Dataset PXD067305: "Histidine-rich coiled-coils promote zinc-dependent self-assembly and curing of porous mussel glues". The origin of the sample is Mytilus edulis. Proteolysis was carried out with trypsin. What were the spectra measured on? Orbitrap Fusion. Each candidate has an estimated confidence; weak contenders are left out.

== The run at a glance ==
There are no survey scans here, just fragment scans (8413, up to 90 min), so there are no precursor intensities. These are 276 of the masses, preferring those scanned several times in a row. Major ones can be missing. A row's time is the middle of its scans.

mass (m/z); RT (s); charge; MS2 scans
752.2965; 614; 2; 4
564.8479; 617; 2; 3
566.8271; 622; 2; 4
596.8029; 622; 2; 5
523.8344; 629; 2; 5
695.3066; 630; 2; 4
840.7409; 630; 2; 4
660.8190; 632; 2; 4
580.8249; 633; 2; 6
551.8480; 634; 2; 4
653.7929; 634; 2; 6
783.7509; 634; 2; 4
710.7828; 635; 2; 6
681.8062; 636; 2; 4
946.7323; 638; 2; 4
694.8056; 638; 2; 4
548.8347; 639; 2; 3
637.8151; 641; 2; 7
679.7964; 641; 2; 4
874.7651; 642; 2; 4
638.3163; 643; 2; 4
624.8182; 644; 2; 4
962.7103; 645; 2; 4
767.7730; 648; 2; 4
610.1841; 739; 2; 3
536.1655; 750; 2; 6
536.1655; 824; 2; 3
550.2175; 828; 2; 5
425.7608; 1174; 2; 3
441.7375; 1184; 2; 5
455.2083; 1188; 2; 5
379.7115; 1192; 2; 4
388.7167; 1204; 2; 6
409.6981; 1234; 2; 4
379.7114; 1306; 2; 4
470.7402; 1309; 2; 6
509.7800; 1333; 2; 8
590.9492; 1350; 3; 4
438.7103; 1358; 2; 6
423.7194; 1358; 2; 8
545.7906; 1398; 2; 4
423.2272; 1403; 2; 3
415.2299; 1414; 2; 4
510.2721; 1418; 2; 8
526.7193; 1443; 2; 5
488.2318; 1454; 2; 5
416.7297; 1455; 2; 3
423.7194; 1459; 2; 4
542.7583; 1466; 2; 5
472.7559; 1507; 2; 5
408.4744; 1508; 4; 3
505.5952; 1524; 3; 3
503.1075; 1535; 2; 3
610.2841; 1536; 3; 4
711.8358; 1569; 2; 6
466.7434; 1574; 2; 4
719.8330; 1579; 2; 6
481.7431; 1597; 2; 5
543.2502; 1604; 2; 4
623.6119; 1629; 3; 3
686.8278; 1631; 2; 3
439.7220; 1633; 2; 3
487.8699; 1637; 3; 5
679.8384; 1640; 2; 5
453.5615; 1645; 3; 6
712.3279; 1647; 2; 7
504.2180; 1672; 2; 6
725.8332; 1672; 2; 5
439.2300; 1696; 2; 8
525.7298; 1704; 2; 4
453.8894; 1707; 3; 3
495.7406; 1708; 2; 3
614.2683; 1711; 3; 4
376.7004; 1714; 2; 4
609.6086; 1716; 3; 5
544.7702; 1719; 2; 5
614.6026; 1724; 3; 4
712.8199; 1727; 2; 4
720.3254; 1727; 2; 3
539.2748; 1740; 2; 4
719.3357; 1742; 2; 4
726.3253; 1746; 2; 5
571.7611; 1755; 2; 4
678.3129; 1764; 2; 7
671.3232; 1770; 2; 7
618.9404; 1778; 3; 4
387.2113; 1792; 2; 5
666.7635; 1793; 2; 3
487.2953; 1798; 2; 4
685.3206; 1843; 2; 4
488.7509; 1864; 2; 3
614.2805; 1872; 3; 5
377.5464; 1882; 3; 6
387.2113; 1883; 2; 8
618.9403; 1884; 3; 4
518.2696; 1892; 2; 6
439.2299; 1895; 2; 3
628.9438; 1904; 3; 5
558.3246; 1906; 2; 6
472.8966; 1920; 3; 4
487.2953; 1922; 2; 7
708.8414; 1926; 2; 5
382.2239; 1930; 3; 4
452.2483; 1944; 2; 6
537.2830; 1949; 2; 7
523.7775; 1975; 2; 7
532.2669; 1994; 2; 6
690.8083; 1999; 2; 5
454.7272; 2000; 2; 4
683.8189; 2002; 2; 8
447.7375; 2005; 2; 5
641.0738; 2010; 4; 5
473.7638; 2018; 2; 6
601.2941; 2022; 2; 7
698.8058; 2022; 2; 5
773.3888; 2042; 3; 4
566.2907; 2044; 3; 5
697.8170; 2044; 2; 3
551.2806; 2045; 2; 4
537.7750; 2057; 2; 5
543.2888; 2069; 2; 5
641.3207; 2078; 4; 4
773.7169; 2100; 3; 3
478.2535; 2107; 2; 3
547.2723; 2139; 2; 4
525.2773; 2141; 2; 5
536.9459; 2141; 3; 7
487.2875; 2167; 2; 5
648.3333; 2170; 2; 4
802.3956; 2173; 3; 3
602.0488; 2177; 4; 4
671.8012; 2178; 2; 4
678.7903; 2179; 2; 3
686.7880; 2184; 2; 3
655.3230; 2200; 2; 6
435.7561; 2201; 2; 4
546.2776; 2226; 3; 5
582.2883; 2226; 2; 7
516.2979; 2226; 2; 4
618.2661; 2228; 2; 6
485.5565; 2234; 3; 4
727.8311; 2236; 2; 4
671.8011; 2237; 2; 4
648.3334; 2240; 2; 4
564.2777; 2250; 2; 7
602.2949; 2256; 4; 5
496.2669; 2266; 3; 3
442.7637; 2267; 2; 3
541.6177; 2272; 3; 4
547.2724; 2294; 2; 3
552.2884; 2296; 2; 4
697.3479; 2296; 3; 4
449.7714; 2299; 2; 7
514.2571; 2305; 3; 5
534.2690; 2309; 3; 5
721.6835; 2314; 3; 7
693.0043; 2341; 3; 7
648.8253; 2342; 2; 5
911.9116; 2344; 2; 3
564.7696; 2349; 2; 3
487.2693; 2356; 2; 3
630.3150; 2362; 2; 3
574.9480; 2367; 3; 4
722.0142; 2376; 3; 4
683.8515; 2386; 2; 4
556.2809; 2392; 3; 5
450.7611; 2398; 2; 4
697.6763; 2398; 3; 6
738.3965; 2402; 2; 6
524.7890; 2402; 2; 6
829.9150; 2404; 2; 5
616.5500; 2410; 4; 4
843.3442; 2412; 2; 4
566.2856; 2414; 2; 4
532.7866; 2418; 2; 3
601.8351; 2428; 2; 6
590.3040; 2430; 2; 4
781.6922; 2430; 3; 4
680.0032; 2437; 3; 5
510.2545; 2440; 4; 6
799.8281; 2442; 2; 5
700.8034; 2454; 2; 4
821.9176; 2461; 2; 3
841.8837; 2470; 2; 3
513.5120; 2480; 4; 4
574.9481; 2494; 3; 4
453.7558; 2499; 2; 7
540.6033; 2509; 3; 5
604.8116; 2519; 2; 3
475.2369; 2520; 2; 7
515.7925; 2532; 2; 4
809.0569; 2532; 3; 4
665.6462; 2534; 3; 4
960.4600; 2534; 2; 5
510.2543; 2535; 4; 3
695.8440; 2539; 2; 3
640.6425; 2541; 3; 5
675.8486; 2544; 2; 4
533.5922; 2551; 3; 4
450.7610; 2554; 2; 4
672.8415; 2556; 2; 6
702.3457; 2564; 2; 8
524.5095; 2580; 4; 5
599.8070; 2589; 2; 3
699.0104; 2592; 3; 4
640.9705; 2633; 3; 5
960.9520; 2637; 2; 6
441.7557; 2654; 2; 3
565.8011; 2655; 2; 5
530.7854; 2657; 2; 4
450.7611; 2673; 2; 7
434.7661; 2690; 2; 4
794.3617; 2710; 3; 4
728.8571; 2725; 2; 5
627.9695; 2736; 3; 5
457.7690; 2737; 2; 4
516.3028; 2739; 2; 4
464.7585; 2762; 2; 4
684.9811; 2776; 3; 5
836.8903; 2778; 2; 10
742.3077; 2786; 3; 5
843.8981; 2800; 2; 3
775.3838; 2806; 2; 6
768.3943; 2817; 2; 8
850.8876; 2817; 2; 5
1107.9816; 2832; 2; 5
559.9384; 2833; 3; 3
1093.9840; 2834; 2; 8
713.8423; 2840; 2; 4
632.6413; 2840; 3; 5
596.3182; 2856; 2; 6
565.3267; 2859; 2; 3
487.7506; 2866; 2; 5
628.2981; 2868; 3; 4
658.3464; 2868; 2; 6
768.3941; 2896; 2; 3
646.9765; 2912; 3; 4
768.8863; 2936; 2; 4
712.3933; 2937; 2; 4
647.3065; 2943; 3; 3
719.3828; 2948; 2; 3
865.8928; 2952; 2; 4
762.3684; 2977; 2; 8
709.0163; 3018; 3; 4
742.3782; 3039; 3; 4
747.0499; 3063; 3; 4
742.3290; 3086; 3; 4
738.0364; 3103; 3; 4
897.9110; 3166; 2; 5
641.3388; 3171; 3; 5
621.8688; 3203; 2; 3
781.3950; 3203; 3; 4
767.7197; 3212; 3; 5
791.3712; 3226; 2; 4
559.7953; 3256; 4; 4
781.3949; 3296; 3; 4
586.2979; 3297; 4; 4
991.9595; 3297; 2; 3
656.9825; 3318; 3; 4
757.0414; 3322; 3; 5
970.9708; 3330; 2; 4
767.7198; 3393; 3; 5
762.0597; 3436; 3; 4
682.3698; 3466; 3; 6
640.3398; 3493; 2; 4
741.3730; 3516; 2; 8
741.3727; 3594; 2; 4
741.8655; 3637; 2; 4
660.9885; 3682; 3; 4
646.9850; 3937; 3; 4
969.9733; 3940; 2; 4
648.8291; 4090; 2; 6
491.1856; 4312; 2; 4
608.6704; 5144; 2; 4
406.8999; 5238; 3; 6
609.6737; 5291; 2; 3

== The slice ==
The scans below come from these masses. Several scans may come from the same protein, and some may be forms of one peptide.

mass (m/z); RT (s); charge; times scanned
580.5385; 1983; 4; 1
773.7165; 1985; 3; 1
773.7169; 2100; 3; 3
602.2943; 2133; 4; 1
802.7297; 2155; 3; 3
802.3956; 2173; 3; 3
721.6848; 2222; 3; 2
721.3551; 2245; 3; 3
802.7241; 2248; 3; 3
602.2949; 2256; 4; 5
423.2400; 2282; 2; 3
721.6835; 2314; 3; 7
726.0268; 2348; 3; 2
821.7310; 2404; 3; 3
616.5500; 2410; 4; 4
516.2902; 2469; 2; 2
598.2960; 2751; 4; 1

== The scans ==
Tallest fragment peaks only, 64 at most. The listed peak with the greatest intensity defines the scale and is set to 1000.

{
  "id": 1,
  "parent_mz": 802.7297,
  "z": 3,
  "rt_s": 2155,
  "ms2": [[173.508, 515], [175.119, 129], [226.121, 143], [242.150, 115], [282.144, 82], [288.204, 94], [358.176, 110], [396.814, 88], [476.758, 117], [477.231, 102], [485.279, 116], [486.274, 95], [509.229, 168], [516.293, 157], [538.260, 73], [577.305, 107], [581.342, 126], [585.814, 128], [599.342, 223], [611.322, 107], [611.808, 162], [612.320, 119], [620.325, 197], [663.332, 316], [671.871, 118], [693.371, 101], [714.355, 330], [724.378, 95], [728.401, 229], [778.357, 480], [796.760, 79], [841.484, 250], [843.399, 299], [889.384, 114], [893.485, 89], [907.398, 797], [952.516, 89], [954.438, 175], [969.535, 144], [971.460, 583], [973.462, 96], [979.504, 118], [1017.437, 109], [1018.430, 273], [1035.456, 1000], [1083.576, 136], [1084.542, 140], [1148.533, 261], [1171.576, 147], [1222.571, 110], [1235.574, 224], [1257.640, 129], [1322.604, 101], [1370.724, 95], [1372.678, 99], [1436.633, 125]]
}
Best hit: DKNKLEIQNSSIQEDM[+15.9949]NNLR with an M+1 precursor
Posterior probability: 0.99
Source protein: Uncharacterized protein (MEDL_48358, A0A8S3TQ41)
Peak labels: y1 175.119, y2 288.204, y4 516.293, y5 663.332, y6 778.357, y7 907.398, y8 1035.456, y9 1148.533, y10 1235.574, y11 1322.604, y12 1436.633, b3 358.176, b4 486.274, b5 599.342, b6 728.401, b7 841.484, b8 969.535, b8++ 485.279, b9 1083.576, b10++ 585.814, b11 1257.640, b12 1370.724, y6-CH4SO 714.355, y7-CH4SO 843.399, y7-H2O 889.384, y8-CH4SO 971.460, y8-H2O 1017.437, y8-NH3 1018.430, y8-H2O++ 509.229, y9-CH4SO 1084.542, y10-CH4SO 1171.576, b2-H2O 226.121, b5-H2O 581.342, b8-NH3 952.516, b8-NH3++ 476.758, b10-NH3++ 577.305, b11-H2O++ 620.325, internal IQ 242.150

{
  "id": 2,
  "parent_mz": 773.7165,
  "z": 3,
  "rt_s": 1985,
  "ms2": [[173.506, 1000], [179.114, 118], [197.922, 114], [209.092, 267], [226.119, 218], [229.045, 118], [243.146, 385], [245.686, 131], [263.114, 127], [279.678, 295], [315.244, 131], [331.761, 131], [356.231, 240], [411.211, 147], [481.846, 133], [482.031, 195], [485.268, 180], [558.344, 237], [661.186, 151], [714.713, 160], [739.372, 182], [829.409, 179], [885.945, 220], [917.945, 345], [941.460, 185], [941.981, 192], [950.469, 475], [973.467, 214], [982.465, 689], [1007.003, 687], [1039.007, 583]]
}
Best hit: NKLEIQNSSIQEDM[+15.9949]N[+0.9840]NLRR
Posterior probability: 0.40
Next best: NKLEIQNSSIQ[+0.9840]EDM[+15.9949]NNLRR (0.05)
Source protein: Uncharacterized protein (MEDL_48358, A0A8S3TQ41), if the peptide is right
Peak labels under the best match: y4 558.344, y4++ 279.678, y15++ 917.945, y16++ 982.465, y17++ 1039.007, b2 243.146, b3 356.231, y15-CH4SO++ 885.945, y16-CH4SO++ 950.469, y16-H2O++ 973.467, y17-CH4SO++ 1007.003, b2-NH3 226.119

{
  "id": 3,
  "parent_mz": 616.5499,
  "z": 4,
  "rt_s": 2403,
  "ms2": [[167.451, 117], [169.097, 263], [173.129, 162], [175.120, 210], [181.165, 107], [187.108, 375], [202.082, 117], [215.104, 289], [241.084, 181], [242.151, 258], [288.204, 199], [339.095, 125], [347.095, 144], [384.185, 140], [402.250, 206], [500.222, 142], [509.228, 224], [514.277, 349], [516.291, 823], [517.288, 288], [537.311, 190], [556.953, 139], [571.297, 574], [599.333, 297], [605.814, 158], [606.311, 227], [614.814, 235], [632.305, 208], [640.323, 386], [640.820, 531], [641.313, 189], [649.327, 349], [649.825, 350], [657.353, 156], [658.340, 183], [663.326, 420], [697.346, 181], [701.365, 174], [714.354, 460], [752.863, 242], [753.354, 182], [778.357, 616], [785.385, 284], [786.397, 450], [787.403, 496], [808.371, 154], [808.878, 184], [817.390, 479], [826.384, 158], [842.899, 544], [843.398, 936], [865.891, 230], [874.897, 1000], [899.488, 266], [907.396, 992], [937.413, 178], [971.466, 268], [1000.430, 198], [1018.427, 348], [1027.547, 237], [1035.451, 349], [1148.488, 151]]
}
Best hit: DK[+58.0055]NKLEIQNSSIQEDM[+15.9949]NNLR
Posterior probability: 0.35
Next best: DKNK[+58.0055]LEIQNSSIQEDM[+15.9949]NNLR (0.35)
Source protein: Uncharacterized protein (MEDL_48358, A0A8S3TQ41), if the peptide is right
Peak labels under the best match: y1 175.120, y2 288.204, y3 402.250, y4 516.291, y5 663.326, y6 778.357, y7 907.396, y8 1035.451, b5 657.353, b6 786.397, b7 899.488, b8 1027.547, b8++ 514.277, b9++ 571.297, b10++ 614.814, y6-CH4SO 714.354, y7-CH4SO 843.398, y8-NH3 1018.427, y8-H2O++ 509.228, b5-NH3 640.323, b10-H2O++ 605.814, b11-H2O++ 649.327, b11-NH3++ 649.825, internal NS 202.082, internal IQ 242.151, b10-H2O++ iso1 606.311

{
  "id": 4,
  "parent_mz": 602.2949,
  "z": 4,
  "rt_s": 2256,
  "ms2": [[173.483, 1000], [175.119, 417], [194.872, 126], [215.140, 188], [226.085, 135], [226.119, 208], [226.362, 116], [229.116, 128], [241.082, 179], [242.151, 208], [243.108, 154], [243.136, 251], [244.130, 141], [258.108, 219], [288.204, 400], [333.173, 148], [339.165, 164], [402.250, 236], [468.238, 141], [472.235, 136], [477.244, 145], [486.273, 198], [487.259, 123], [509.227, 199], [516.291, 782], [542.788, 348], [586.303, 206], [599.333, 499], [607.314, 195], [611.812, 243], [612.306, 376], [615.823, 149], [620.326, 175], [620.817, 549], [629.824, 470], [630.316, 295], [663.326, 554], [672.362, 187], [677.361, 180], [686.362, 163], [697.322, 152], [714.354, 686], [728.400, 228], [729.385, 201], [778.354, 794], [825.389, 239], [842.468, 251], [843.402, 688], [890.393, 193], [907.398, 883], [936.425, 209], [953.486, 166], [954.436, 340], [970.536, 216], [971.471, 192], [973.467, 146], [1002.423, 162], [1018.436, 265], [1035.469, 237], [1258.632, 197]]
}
Best hit: DKN[+0.9840]KLEIQNSSIQEDM[+15.9949]NNLR
Posterior probability: 0.70
Next best: DKNKLEIQ[+0.9840]NSSIQEDM[+15.9949]NNLR (0.10); DKNKLEIQN[+0.9840]SSIQEDM[+15.9949]NNLR (0.10)
Source protein: Uncharacterized protein (MEDL_48358, A0A8S3TQ41)
Peak labels under the best match: y1 175.119, y2 288.204, y3 402.250, y4 516.291, y5 663.326, y6 778.354, y7 907.398, b2 244.130, b4 487.259, b6 729.385, b7 842.468, b9++ 542.788, b10++ 586.303, b11 1258.632, b11++ 629.824, b12++ 686.362, y5-CH4SO 599.333, y6-CH4SO 714.354, y7-CH4SO 843.402, y8-NH3 1018.436, y8-H2O++ 509.227, b2-H2O 226.119, b11-H2O++ 620.817, b12-H2O++ 677.361, internal LE-CO 215.140, internal IQ 242.151, internal QN 243.108, internal LE 243.136, internal QE 258.108

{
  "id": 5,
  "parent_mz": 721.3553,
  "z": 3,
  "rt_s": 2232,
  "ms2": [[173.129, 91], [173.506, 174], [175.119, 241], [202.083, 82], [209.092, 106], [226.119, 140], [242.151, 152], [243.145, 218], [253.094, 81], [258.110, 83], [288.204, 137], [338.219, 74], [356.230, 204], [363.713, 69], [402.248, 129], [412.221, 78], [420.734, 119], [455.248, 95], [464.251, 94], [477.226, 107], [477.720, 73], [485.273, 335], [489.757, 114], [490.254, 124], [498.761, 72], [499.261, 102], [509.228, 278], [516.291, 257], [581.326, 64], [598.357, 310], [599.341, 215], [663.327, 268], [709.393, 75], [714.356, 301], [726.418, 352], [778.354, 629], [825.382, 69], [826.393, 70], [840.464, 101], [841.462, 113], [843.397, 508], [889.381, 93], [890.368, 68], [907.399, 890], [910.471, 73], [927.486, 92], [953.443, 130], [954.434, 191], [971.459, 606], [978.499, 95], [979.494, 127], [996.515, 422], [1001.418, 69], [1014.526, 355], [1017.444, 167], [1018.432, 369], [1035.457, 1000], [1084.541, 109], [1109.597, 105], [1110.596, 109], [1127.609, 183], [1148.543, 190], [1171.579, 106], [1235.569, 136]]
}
Best hit: NKLEIQNSSIQEDM[+15.9949]NNLR
Posterior probability: 0.99
Source protein: Uncharacterized protein (MEDL_48358, A0A8S3TQ41)
Peak labels: y1 175.119, y2 288.204, y3 402.248, y4 516.291, y5 663.327, y6 778.354, y7 907.399, y8 1035.457, y9 1148.543, y10 1235.569, b2 243.145, b3 356.230, b4 485.273, b5 598.357, b6 726.418, b6++ 363.713, b7 840.464, b7++ 420.734, b8 927.486, b8++ 464.251, b9 1014.526, b10 1127.609, y4-NH3 499.261, y6-CH4SO 714.356, y7-CH4SO 843.397, y7-H2O 889.381, y7-NH3 890.368, y8-CH4SO 971.459, y8-H2O 1017.444, y8-NH3 1018.432, y8-H2O++ 509.228, y9-CH4SO 1084.541, y10-CH4SO 1171.579, b2-NH3 226.119, b3-H2O 338.219, b5-NH3 581.326, b6-NH3 709.393, b7-NH3++ 412.221, b8-NH3 910.471, b8-H2O++ 455.248, b9-H2O 996.515, b9-H2O++ 498.761, b10-H2O 1109.597, internal NS 202.083, internal IQ 242.151, internal QE 258.110, b10-H2O iso1 1110.596

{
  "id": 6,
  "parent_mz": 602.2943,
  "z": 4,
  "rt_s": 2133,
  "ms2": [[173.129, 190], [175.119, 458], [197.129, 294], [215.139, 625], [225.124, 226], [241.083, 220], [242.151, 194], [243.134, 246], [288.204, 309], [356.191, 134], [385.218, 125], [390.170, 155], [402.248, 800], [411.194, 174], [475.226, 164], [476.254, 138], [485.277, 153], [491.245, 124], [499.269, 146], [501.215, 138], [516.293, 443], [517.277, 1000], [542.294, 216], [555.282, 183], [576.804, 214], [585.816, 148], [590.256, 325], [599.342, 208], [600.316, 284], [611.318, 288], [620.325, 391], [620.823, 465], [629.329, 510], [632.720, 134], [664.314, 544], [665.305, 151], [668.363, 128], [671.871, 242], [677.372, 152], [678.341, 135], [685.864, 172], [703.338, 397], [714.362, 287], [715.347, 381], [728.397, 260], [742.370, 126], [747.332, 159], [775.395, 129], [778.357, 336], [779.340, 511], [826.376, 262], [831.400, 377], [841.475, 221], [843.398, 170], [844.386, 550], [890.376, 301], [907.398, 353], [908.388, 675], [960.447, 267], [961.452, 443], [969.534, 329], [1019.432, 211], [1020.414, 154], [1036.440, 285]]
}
Compared with scan 5, this peptide measures about 244.10 Da heavier. Shared peaks include scan 5's y1, y2 and y3.
Best hit: DKNKLEIQNSSIQEDM[+15.9949]N[+0.9840]NLR
Posterior probability: 0.95
Source protein: Uncharacterized protein (MEDL_48358, A0A8S3TQ41)
Peak labels: y1 175.119, y2 288.204, y3 402.248, y4 517.277, y5 664.314, y6 779.340, y6++ 390.170, y7 908.388, y8 1036.440, b5 599.342, b6 728.397, b7 841.475, b8 969.534, b8++ 485.277, b9++ 542.294, b10++ 585.816, b11++ 629.329, b12++ 685.864, y3-NH3 385.218, y5-CH4SO 600.316, y7-CH4SO 844.386, y7-H2O 890.376, b6-NH3++ 356.191, b10-H2O++ 576.804, b11-H2O++ 620.325, b11-NH3++ 620.823, internal LE-CO 215.139, internal LE-H2O 225.124, internal IQ 242.151, internal LE 243.134

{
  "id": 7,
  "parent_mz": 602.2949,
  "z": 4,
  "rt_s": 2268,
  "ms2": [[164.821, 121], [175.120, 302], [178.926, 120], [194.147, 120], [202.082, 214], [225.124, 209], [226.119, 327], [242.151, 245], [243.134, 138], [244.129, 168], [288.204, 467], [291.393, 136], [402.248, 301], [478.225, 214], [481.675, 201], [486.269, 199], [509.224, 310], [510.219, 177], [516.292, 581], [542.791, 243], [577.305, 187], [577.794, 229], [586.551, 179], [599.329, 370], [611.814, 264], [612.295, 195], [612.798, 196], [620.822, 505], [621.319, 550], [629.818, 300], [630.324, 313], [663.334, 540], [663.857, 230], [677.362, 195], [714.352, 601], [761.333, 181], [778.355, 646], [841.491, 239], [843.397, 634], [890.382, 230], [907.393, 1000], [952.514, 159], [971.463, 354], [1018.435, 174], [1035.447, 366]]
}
Same precursor as scan 6, but 2 min later. A modification may sit on another residue here, which would move the fragments between the two sites. Recurring here: that scan's b7, y1, y2 and y3.
Best hit: DKNKLEIQN[+0.9840]SSIQEDM[+15.9949]NNLR
Posterior probability: 0.65
Next best: DKNKLEIQ[+0.9840]NSSIQEDM[+15.9949]NNLR (0.20)
Source protein: Uncharacterized protein (MEDL_48358, A0A8S3TQ41)
Peak labels under the best match: y1 175.120, y2 288.204, y3 402.248, y4 516.292, y5 663.334, y6 778.355, y7 907.393, y8 1035.447, b2 244.129, b4 486.269, b7 841.491, b9++ 542.791, b11++ 629.818, y5-CH4SO 599.329, y6-CH4SO 714.352, y6-NH3 761.333, y7-CH4SO 843.397, y7-NH3 890.382, y8-CH4SO 971.463, y8-NH3 1018.435, y8-H2O++ 509.224, b2-H2O 226.119, b8-NH3 952.514, b10-H2O++ 577.305, b10-NH3++ 577.794, b11-H2O++ 620.822, b12-H2O++ 677.362, internal LE-H2O 225.124, internal IQ 242.151, internal LE 243.134, b11-H2O++ iso1 621.319, b11++ iso1 630.324

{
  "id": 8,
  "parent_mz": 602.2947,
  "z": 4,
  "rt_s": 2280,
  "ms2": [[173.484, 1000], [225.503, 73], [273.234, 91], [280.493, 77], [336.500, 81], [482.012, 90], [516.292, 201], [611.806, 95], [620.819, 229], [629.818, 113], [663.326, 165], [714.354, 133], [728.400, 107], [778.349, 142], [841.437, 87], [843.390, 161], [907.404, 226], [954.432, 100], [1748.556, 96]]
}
Relative to scan 5, this peptide measures about 244.11 Da heavier. Shared peaks include that scan's y4, y5, y6 and y7.
Best hit: DKNKLEIQN[+0.9840]SSIQEDM[+15.9949]NNLR
Posterior probability: 0.65
Next best: DKNKLEIQ[+0.9840]NSSIQEDM[+15.9949]NNLR (0.15); DKN[+0.9840]KLEIQNSSIQEDM[+15.9949]NNLR (0.05)
Source protein: Uncharacterized protein (MEDL_48358, A0A8S3TQ41)
Peak labels under the best match: y4 516.292, y5 663.326, y6 778.349, y7 907.404, b6 728.400, b11++ 629.818, y6-CH4SO 714.354, b11-H2O++ 620.819

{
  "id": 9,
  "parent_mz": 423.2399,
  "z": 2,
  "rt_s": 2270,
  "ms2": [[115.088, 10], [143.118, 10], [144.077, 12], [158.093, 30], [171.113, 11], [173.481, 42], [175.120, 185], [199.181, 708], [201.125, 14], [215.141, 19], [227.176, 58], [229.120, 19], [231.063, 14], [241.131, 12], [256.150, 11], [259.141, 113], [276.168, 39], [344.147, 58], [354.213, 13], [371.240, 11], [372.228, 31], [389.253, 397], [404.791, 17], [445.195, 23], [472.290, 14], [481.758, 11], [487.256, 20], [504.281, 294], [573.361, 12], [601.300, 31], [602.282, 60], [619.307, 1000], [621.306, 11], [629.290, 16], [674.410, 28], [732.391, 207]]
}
Best hit: LIDDLTR
Posterior probability: 0.99
Source protein: Uncharacterized protein (MEDL_48358, A0A8S3TQ41)
Peak labels: y1 175.120, y2 276.168, y3 389.253, y4 504.281, y5 619.307, y6 732.391, b2 227.176, y1-NH3 158.093, y2-NH3 259.141, y3-H2O 371.240, y3-NH3 372.228, y4-NH3 487.256, y5-H2O 601.300, y5-NH3 602.282, a2 199.181, internal ID-CO 201.125, internal LT 215.141, internal ID 229.120, internal DD 231.063, internal IDD 344.147, internal DDLT 445.195

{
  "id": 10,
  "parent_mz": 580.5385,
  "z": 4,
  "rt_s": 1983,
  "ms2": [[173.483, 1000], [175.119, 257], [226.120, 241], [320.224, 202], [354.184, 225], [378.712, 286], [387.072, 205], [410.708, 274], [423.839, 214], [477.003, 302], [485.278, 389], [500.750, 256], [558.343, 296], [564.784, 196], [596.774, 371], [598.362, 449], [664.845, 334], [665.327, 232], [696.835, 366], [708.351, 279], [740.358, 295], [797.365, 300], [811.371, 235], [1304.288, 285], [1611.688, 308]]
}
Compared with scan 5, the neutral mass is about 157.08 Da heavier. Recurring here: that scan's b4, b5 and y1.
Best hit: NKLEIQNSSIQEDM[+15.9949]N[+0.9840]NLRR
Posterior probability: 0.60
Next best: NKLEIQNSSIQEDM[+15.9949]NN[+0.9840]LRR (0.35)
Source protein: Uncharacterized protein (MEDL_48358, A0A8S3TQ41)
Peak labels under the best match: y1 175.119, y4 558.343, y6++ 410.708, y9++ 596.774, y11++ 696.835, y12++ 740.358, y13++ 797.365, b4 485.278, b5 598.362, y6-CH4SO++ 378.712, y12-CH4SO++ 708.351, b2-NH3 226.120

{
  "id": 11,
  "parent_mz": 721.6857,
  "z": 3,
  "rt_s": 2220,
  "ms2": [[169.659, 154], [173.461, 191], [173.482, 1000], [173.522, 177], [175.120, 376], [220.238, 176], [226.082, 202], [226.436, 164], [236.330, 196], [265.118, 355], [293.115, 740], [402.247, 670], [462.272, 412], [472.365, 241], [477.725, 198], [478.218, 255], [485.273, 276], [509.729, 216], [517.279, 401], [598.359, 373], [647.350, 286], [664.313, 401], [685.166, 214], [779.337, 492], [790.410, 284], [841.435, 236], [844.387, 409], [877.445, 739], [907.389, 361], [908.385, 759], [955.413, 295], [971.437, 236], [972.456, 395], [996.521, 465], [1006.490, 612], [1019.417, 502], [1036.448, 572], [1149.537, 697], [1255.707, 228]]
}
Against scan 5, this peptide measures about 0.99 Da heavier. Recurring here: that scan's b4, b5, y1 and y3. Moved by the same mass: that scan's y4 to 517.279, y5 to 664.313, y6 to 779.337, y7 to 908.385, y8 to 1036.448.
Best hit: NKLEIQNSSIQEDM[+15.9949]N[+0.9840]NLR
Posterior probability: 0.95
Source protein: Uncharacterized protein (MEDL_48358, A0A8S3TQ41)
Peak labels: y1 175.120, y3 402.247, y4 517.279, y5 664.313, y6 779.337, y7 908.385, y8 1036.448, y9 1149.537, b4 485.273, b5 598.359, y7-CH4SO 844.387, y8-NH3 1019.417, y8-H2O++ 509.729, b9-H2O 996.521

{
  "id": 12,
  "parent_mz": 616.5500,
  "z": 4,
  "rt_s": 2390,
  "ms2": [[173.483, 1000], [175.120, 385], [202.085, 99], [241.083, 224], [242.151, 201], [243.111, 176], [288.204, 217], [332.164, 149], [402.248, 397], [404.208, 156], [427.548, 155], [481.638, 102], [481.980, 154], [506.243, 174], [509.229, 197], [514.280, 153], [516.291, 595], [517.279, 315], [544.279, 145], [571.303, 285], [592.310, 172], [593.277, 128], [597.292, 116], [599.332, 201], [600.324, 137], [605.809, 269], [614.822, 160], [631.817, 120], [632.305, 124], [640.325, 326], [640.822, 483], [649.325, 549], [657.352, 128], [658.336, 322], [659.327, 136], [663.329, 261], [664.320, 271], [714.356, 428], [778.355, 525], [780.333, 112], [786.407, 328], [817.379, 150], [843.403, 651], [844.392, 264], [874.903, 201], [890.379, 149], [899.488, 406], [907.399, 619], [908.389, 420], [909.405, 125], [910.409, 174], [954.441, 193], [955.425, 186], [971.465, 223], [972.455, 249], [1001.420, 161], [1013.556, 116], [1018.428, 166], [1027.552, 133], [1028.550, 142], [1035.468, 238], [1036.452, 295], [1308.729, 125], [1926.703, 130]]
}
Best hit: DK[+58.0055]NKLEIQNSSIQEDM[+15.9949]NNLR
Posterior probability: 0.40
Next best: DKNK[+58.0055]LEIQNSSIQEDM[+15.9949]NNLR (0.35)
Source protein: Uncharacterized protein (MEDL_48358, A0A8S3TQ41), if the peptide is right
Peak labels under the best match: y1 175.120, y2 288.204, y3 402.248, y4 516.291, y5 663.329, y5++ 332.164, y6 778.355, y7 907.399, y8 1035.468, b4 544.279, b5 657.352, b6 786.407, b7 899.488, b8 1027.552, b8++ 514.280, b9++ 571.303, b10++ 614.822, b11++ 658.336, y5-CH4SO 599.332, y6-CH4SO 714.356, y7-CH4SO 843.403, y7-NH3 890.379, y8-CH4SO 971.465, y8-NH3 1018.428, y8-H2O++ 509.229, b5-NH3 640.325, b10-H2O++ 605.809, b11-H2O++ 649.325, internal NS 202.085, internal IQ 242.151, internal QN 243.111, b8 iso1 1028.550

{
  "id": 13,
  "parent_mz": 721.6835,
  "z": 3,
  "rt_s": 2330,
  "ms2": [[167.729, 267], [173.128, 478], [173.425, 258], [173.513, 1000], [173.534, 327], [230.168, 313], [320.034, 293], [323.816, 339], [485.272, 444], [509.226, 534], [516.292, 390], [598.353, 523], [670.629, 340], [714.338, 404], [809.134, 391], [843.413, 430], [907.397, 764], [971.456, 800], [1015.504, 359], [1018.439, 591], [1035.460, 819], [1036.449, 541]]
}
Relative to scan 5, the neutral mass is about 0.98 Da heavier. The peaks in common include that scan's b4, b5, y4, y7 and y8. Moved by the same mass: scan 5's b9 to 1015.504.
Best hit: NKLEIQN[+0.9840]SSIQEDM[+15.9949]NNLR
Posterior probability: 0.75
Next best: NKLEIQ[+0.9840]NSSIQEDM[+15.9949]NNLR (0.10)
Source protein: Uncharacterized protein (MEDL_48358, A0A8S3TQ41)
Peak labels under the best match: y4 516.292, y7 907.397, y8 1035.460, b4 485.272, b5 598.353, b9 1015.504, y8-CH4SO 971.456, y8-NH3 1018.439, y8-H2O++ 509.226

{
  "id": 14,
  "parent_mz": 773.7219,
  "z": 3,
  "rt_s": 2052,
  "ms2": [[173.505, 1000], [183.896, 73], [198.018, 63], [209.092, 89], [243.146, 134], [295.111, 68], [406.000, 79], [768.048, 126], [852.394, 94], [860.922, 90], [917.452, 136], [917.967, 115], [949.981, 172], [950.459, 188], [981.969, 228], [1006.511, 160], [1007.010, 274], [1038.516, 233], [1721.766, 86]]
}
Best hit: NKLEIQNSSIQEDM[+15.9949]NNLRR with an M+1 precursor
Posterior probability: 0.60
Source protein: Uncharacterized protein (MEDL_48358, A0A8S3TQ41), if the peptide is right
Peak labels: y14++ 860.922, y15++ 917.452, y16++ 981.969, y17++ 1038.516, b2 243.146, y14-NH3++ 852.394, y17-CH4SO++ 1006.511, y17-CH4SO++ iso1 1007.010

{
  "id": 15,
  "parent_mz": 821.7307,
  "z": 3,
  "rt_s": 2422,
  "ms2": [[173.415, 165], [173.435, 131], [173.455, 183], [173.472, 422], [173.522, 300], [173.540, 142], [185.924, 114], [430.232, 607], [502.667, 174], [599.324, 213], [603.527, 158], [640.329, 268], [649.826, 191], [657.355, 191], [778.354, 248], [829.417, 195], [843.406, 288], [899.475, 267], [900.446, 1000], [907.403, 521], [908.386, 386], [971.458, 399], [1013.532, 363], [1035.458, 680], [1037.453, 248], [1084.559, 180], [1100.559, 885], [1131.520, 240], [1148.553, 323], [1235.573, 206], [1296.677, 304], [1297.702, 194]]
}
Best hit: DK[+58.0055]NKLEIQNSSIQEDM[+15.9949]NNLR
Posterior probability: 0.20
Next best: DKNK[+58.0055]LEIQNSSIQEDM[+15.9949]NNLR (0.20)
Source protein: Uncharacterized protein (MEDL_48358, A0A8S3TQ41), if the peptide is right
Peak labels under the best match: y6 778.354, y7 907.403, y8 1035.458, y9 1148.553, y10 1235.573, b5 657.355, b7 899.475, b14++ 843.406, y5-CH4SO 599.324, y8-CH4SO 971.458, y9-NH3 1131.520, b5-NH3 640.329, b11-NH3++ 649.826

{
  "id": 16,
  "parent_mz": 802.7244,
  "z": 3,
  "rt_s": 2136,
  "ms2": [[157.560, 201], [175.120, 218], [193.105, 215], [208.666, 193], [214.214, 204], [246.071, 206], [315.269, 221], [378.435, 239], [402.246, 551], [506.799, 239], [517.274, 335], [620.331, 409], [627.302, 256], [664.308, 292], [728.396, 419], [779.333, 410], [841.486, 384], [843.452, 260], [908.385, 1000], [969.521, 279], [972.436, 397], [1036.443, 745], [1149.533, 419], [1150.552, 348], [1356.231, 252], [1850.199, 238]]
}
The same neutral mass as scan 6, at another charge and at about the same time. The peaks in common include scan 6's b8, y1, y3, y4, y5, y6, y7 and y8.
Best hit: DKNKLEIQNSSIQEDM[+15.9949]N[+0.9840]NLR
Posterior probability: 0.95
Source protein: Uncharacterized protein (MEDL_48358, A0A8S3TQ41)
Peak labels: y1 175.120, y3 402.246, y4 517.274, y5 664.308, y6 779.333, y7 908.385, y8 1036.443, y9 1149.533, b6 728.396, b7 841.486, b8 969.521, y8-CH4SO 972.436, b11-H2O++ 620.331

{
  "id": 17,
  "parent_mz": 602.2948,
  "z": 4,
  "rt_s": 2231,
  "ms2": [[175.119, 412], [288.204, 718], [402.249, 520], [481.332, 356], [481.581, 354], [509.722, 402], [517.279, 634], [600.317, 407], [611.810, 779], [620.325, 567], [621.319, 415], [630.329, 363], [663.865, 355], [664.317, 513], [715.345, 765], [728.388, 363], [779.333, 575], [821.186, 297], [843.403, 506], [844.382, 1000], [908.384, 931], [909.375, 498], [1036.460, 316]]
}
The same neutral mass as scan 16, in a different charge state, but 2 min later. Shared peaks include that scan's b6, y1, y3, y4, y5, y6, y7 and y8.
Best hit: DKNKLEIQNSSIQEDM[+15.9949]N[+0.9840]NLR
Posterior probability: 0.60
Next best: DKNKLEIQNSSIQEDM[+15.9949]NN[+0.9840]LR (0.30)
Source protein: Uncharacterized protein (MEDL_48358, A0A8S3TQ41)
Peak labels under the best match: y1 175.119, y2 288.204, y3 402.249, y4 517.279, y5 664.317, y6 779.333, y7 908.384, y8 1036.460, b6 728.388, y5-CH4SO 600.317, y6-CH4SO 715.345, y7-CH4SO 844.382, y8-H2O++ 509.722, b11-H2O++ 620.325

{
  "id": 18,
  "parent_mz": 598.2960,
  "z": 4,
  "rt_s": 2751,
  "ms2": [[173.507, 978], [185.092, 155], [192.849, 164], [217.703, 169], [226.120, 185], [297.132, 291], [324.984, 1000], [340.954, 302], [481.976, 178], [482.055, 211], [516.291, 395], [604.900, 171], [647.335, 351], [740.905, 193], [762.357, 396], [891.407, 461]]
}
Best hit: DKNKLEIQN[+0.9840]SSIQEDMNNLR
Posterior probability: 0.25
Next best: DKN[+0.9840]KLEIQNSSIQEDMNNLR (0.25); DKNKLEIQ[+0.9840]NSSIQEDMNNLR (0.05)
Source protein: Uncharacterized protein (MEDL_48358, A0A8S3TQ41), if the peptide is right
Peak labels under the best match: y4 516.291, y5 647.335, y6 762.357, y7 891.407, b2-H2O 226.120

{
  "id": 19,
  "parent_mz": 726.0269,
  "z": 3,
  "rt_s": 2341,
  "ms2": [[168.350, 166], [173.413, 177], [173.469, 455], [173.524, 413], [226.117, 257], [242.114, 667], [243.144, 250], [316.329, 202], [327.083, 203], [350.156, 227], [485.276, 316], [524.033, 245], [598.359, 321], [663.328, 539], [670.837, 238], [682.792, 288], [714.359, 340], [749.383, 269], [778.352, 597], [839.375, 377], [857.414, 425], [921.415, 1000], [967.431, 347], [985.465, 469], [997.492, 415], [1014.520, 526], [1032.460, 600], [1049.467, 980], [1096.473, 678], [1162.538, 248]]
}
Best hit: NKLEIQNSSIQE[+14.0157]DM[+15.9949]NNLR
Posterior probability: 0.40
Source protein: Uncharacterized protein (MEDL_48358, A0A8S3TQ41), if the peptide is right
Peak labels: y5 663.328, y6 778.352, y7 921.415, y8 1049.467, y9 1162.538, b2 243.144, b4 485.276, b5 598.359, b9 1014.520, y6-CH4SO 714.359, y7-CH4SO 857.414, y8-CH4SO 985.465, y8-NH3 1032.460, b2-NH3 226.117, b9-NH3 997.492

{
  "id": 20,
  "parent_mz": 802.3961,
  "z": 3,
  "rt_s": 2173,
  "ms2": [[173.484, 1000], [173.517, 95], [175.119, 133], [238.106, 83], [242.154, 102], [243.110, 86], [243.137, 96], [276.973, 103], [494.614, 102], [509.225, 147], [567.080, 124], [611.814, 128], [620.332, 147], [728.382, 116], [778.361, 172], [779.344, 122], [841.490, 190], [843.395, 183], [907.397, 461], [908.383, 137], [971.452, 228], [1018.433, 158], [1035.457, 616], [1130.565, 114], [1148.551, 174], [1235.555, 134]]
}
Relative to scan 6, the neutral mass is about 0.98 Da lighter. Shared peaks include scan 6's b6, b7 and y1. Shifted by that mass: scan 6's y6 to 778.361, y7 to 907.397, y8 to 1035.457.
Best hit: DKNKLEIQNSSIQEDM[+15.9949]NNLR
Posterior probability: 0.90
Source protein: Uncharacterized protein (MEDL_48358, A0A8S3TQ41)
Peak labels: y1 175.119, y6 778.361, y7 907.397, y8 1035.457, y9 1148.551, y10 1235.555, b6 728.382, b7 841.490, y7-CH4SO 843.395, y8-CH4SO 971.452, y8-NH3 1018.433, y8-H2O++ 509.225, b11-H2O++ 620.332, internal QN 243.110, internal LE 243.137

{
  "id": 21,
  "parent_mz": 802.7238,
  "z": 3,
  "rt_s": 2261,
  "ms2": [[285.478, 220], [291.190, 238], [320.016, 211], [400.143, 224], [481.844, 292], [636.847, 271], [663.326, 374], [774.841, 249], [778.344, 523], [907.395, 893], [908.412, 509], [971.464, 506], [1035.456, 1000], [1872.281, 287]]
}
Best hit: DKNKLEIQN[+0.9840]SSIQEDM[+15.9949]NNLR
Posterior probability: 0.25
Next best: DKN[+0.9840]KLEIQNSSIQEDM[+15.9949]NNLR (0.25); DKNKLEIQ[+0.9840]NSSIQEDM[+15.9949]NNLR (0.05)
Source protein: Uncharacterized protein (MEDL_48358, A0A8S3TQ41), if the peptide is right
Peak labels under the best match: y5 663.326, y6 778.344, y7 907.395, y8 1035.456, y13-NH3++ 774.841

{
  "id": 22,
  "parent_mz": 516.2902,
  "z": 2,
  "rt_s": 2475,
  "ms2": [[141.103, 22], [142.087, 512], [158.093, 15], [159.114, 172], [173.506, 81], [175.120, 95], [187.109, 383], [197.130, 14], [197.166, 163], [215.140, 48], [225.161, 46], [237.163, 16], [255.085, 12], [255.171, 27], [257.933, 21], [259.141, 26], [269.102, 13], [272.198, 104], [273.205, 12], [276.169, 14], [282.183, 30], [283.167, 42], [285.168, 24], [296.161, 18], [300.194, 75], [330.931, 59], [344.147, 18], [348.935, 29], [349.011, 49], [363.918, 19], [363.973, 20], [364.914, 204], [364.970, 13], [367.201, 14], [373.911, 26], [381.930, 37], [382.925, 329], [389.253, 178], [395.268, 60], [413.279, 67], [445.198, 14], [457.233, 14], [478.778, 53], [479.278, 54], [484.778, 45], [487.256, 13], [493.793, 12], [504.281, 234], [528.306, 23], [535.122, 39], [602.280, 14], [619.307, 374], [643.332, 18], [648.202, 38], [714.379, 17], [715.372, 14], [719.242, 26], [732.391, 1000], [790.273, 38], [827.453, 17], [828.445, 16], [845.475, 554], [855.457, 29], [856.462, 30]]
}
Relative to scan 9, the neutral mass is about 186.10 Da heavier. Shared peaks include that scan's y1, y2, y3, y4, y5 and y6. Shifted by that mass: scan 9's b2 to 413.279 (b3 here).
Best hit: K[+58.0055]LIDDLTR
Posterior probability: 0.75
Source protein: Uncharacterized protein (MEDL_48358, A0A8S3TQ41), if the peptide is right
Peak labels: y1 175.120, y2 276.169, y3 389.253, y4 504.281, y5 619.307, y6 732.391, y7 845.475, b2 300.194, b3 413.279, b4 528.306, b5 643.332, y1-NH3 158.093, y2-NH3 259.141, y4-NH3 487.256, y5-NH3 602.280, y6-H2O 714.379, y6-NH3 715.372, y7-NH3 828.445, b2-H2O 282.183, b2-NH3 283.167, b3-H2O 395.268, a1 159.114, a2 272.198, internal LT-H2O 197.130, internal LT 215.140, internal IDD 344.147, internal DDLT 445.198, internal LIDD 457.233

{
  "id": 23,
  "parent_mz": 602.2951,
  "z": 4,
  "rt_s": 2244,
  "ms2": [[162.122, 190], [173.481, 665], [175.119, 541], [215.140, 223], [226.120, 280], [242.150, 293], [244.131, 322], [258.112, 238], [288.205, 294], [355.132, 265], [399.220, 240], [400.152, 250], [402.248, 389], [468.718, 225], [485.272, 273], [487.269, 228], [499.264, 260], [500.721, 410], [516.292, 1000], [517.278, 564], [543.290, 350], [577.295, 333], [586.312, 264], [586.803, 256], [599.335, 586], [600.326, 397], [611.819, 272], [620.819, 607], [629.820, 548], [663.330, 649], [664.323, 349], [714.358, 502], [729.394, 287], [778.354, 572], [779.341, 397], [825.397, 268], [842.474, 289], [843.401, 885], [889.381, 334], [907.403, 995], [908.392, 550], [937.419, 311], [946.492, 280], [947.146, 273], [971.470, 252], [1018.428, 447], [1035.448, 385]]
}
The same precursor as scan 6, but 2 min later. A modification may sit on another residue here, which would move the fragments between the two sites. The peaks in common include that scan's y1, y2 and y3.
Best hit: DKN[+0.9840]KLEIQNSSIQEDM[+15.9949]NNLR
Posterior probability: 0.60
Next best: DKNKLEIQN[+0.9840]SSIQEDM[+15.9949]NNLR (0.25); DKNKLEIQ[+0.9840]NSSIQEDM[+15.9949]NNLR (0.05)
Source protein: Uncharacterized protein (MEDL_48358, A0A8S3TQ41)
Peak labels under the best match: y1 175.119, y2 288.205, y3 402.248, y4 516.292, y5 663.330, y6 778.354, y7 907.403, y8 1035.448, b2 244.131, b5 600.326, b6 729.394, b7 842.474, b10++ 586.312, b11++ 629.820, y4-NH3 499.264, y6-CH4SO 714.358, y7-CH4SO 843.401, y7-H2O 889.381, y8-NH3 1018.428, b2-H2O 226.120, b10-H2O++ 577.295, b11-H2O++ 620.819, b16-NH3++ 937.419, internal IQ 242.150, internal QE 258.112

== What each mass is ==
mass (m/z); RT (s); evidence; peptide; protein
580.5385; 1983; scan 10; NKLEIQNSSIQEDM[+15.9949]N[+0.9840]NLRR (site uncertain); Uncharacterized protein (A0A8S3TQ41)
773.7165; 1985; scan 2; NKLEIQNSSIQEDM[+15.9949]N[+0.9840]NLRR (only a guess); Uncharacterized protein (A0A8S3TQ41), if the peptide is right
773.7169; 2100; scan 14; NKLEIQNSSIQEDM[+15.9949]NNLRR with an M+1 precursor (uncertain); Uncharacterized protein (A0A8S3TQ41), if the peptide is right
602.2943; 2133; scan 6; DKNKLEIQNSSIQEDM[+15.9949]N[+0.9840]NLR; Uncharacterized protein (A0A8S3TQ41)
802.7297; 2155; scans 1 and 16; DKNKLEIQNSSIQEDM[+15.9949]NNLR with an M+1 precursor; Uncharacterized protein (A0A8S3TQ41)
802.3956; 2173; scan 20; DKNKLEIQNSSIQEDM[+15.9949]NNLR; Uncharacterized protein (A0A8S3TQ41)
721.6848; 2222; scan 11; NKLEIQNSSIQEDM[+15.9949]N[+0.9840]NLR; Uncharacterized protein (A0A8S3TQ41)
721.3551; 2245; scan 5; NKLEIQNSSIQEDM[+15.9949]NNLR; Uncharacterized protein (A0A8S3TQ41)
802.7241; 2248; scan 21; DKNKLEIQN[+0.9840]SSIQEDM[+15.9949]NNLR (only a guess); Uncharacterized protein (A0A8S3TQ41), if the peptide is right
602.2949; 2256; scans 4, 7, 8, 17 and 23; DKN[+0.9840]KLEIQNSSIQEDM[+15.9949]NNLR (site uncertain); Uncharacterized protein (A0A8S3TQ41)
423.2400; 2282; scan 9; LIDDLTR; Uncharacterized protein (A0A8S3TQ41)
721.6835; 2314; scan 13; NKLEIQN[+0.9840]SSIQEDM[+15.9949]NNLR (uncertain); Uncharacterized protein (A0A8S3TQ41)
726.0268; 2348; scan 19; NKLEIQNSSIQE[+14.0157]DM[+15.9949]NNLR (only a guess); Uncharacterized protein (A0A8S3TQ41), if the peptide is right
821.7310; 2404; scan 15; DK[+58.0055]NKLEIQNSSIQEDM[+15.9949]NNLR (only a guess); Uncharacterized protein (A0A8S3TQ41), if the peptide is right
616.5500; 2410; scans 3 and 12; DK[+58.0055]NKLEIQNSSIQEDM[+15.9949]NNLR (only a guess); Uncharacterized protein (A0A8S3TQ41), if the peptide is right
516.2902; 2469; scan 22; K[+58.0055]LIDDLTR (uncertain); Uncharacterized protein (A0A8S3TQ41), if the peptide is right
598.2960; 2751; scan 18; DKNKLEIQN[+0.9840]SSIQEDMNNLR (only a guess); Uncharacterized protein (A0A8S3TQ41), if the peptide is right

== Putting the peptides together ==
- Scans 1, 4, 5, 6, 7, 8, 9, 10, 11, 13, 16, 17, 20 and 23: 4 peptides of Uncharacterized protein (MEDL_48358, A0A8S3TQ41). These scans cover residues 167-194 of its 1320 residues. Scans 2, 3, 12, 14, 15, 18, 19, 21 and 22 may belong here too.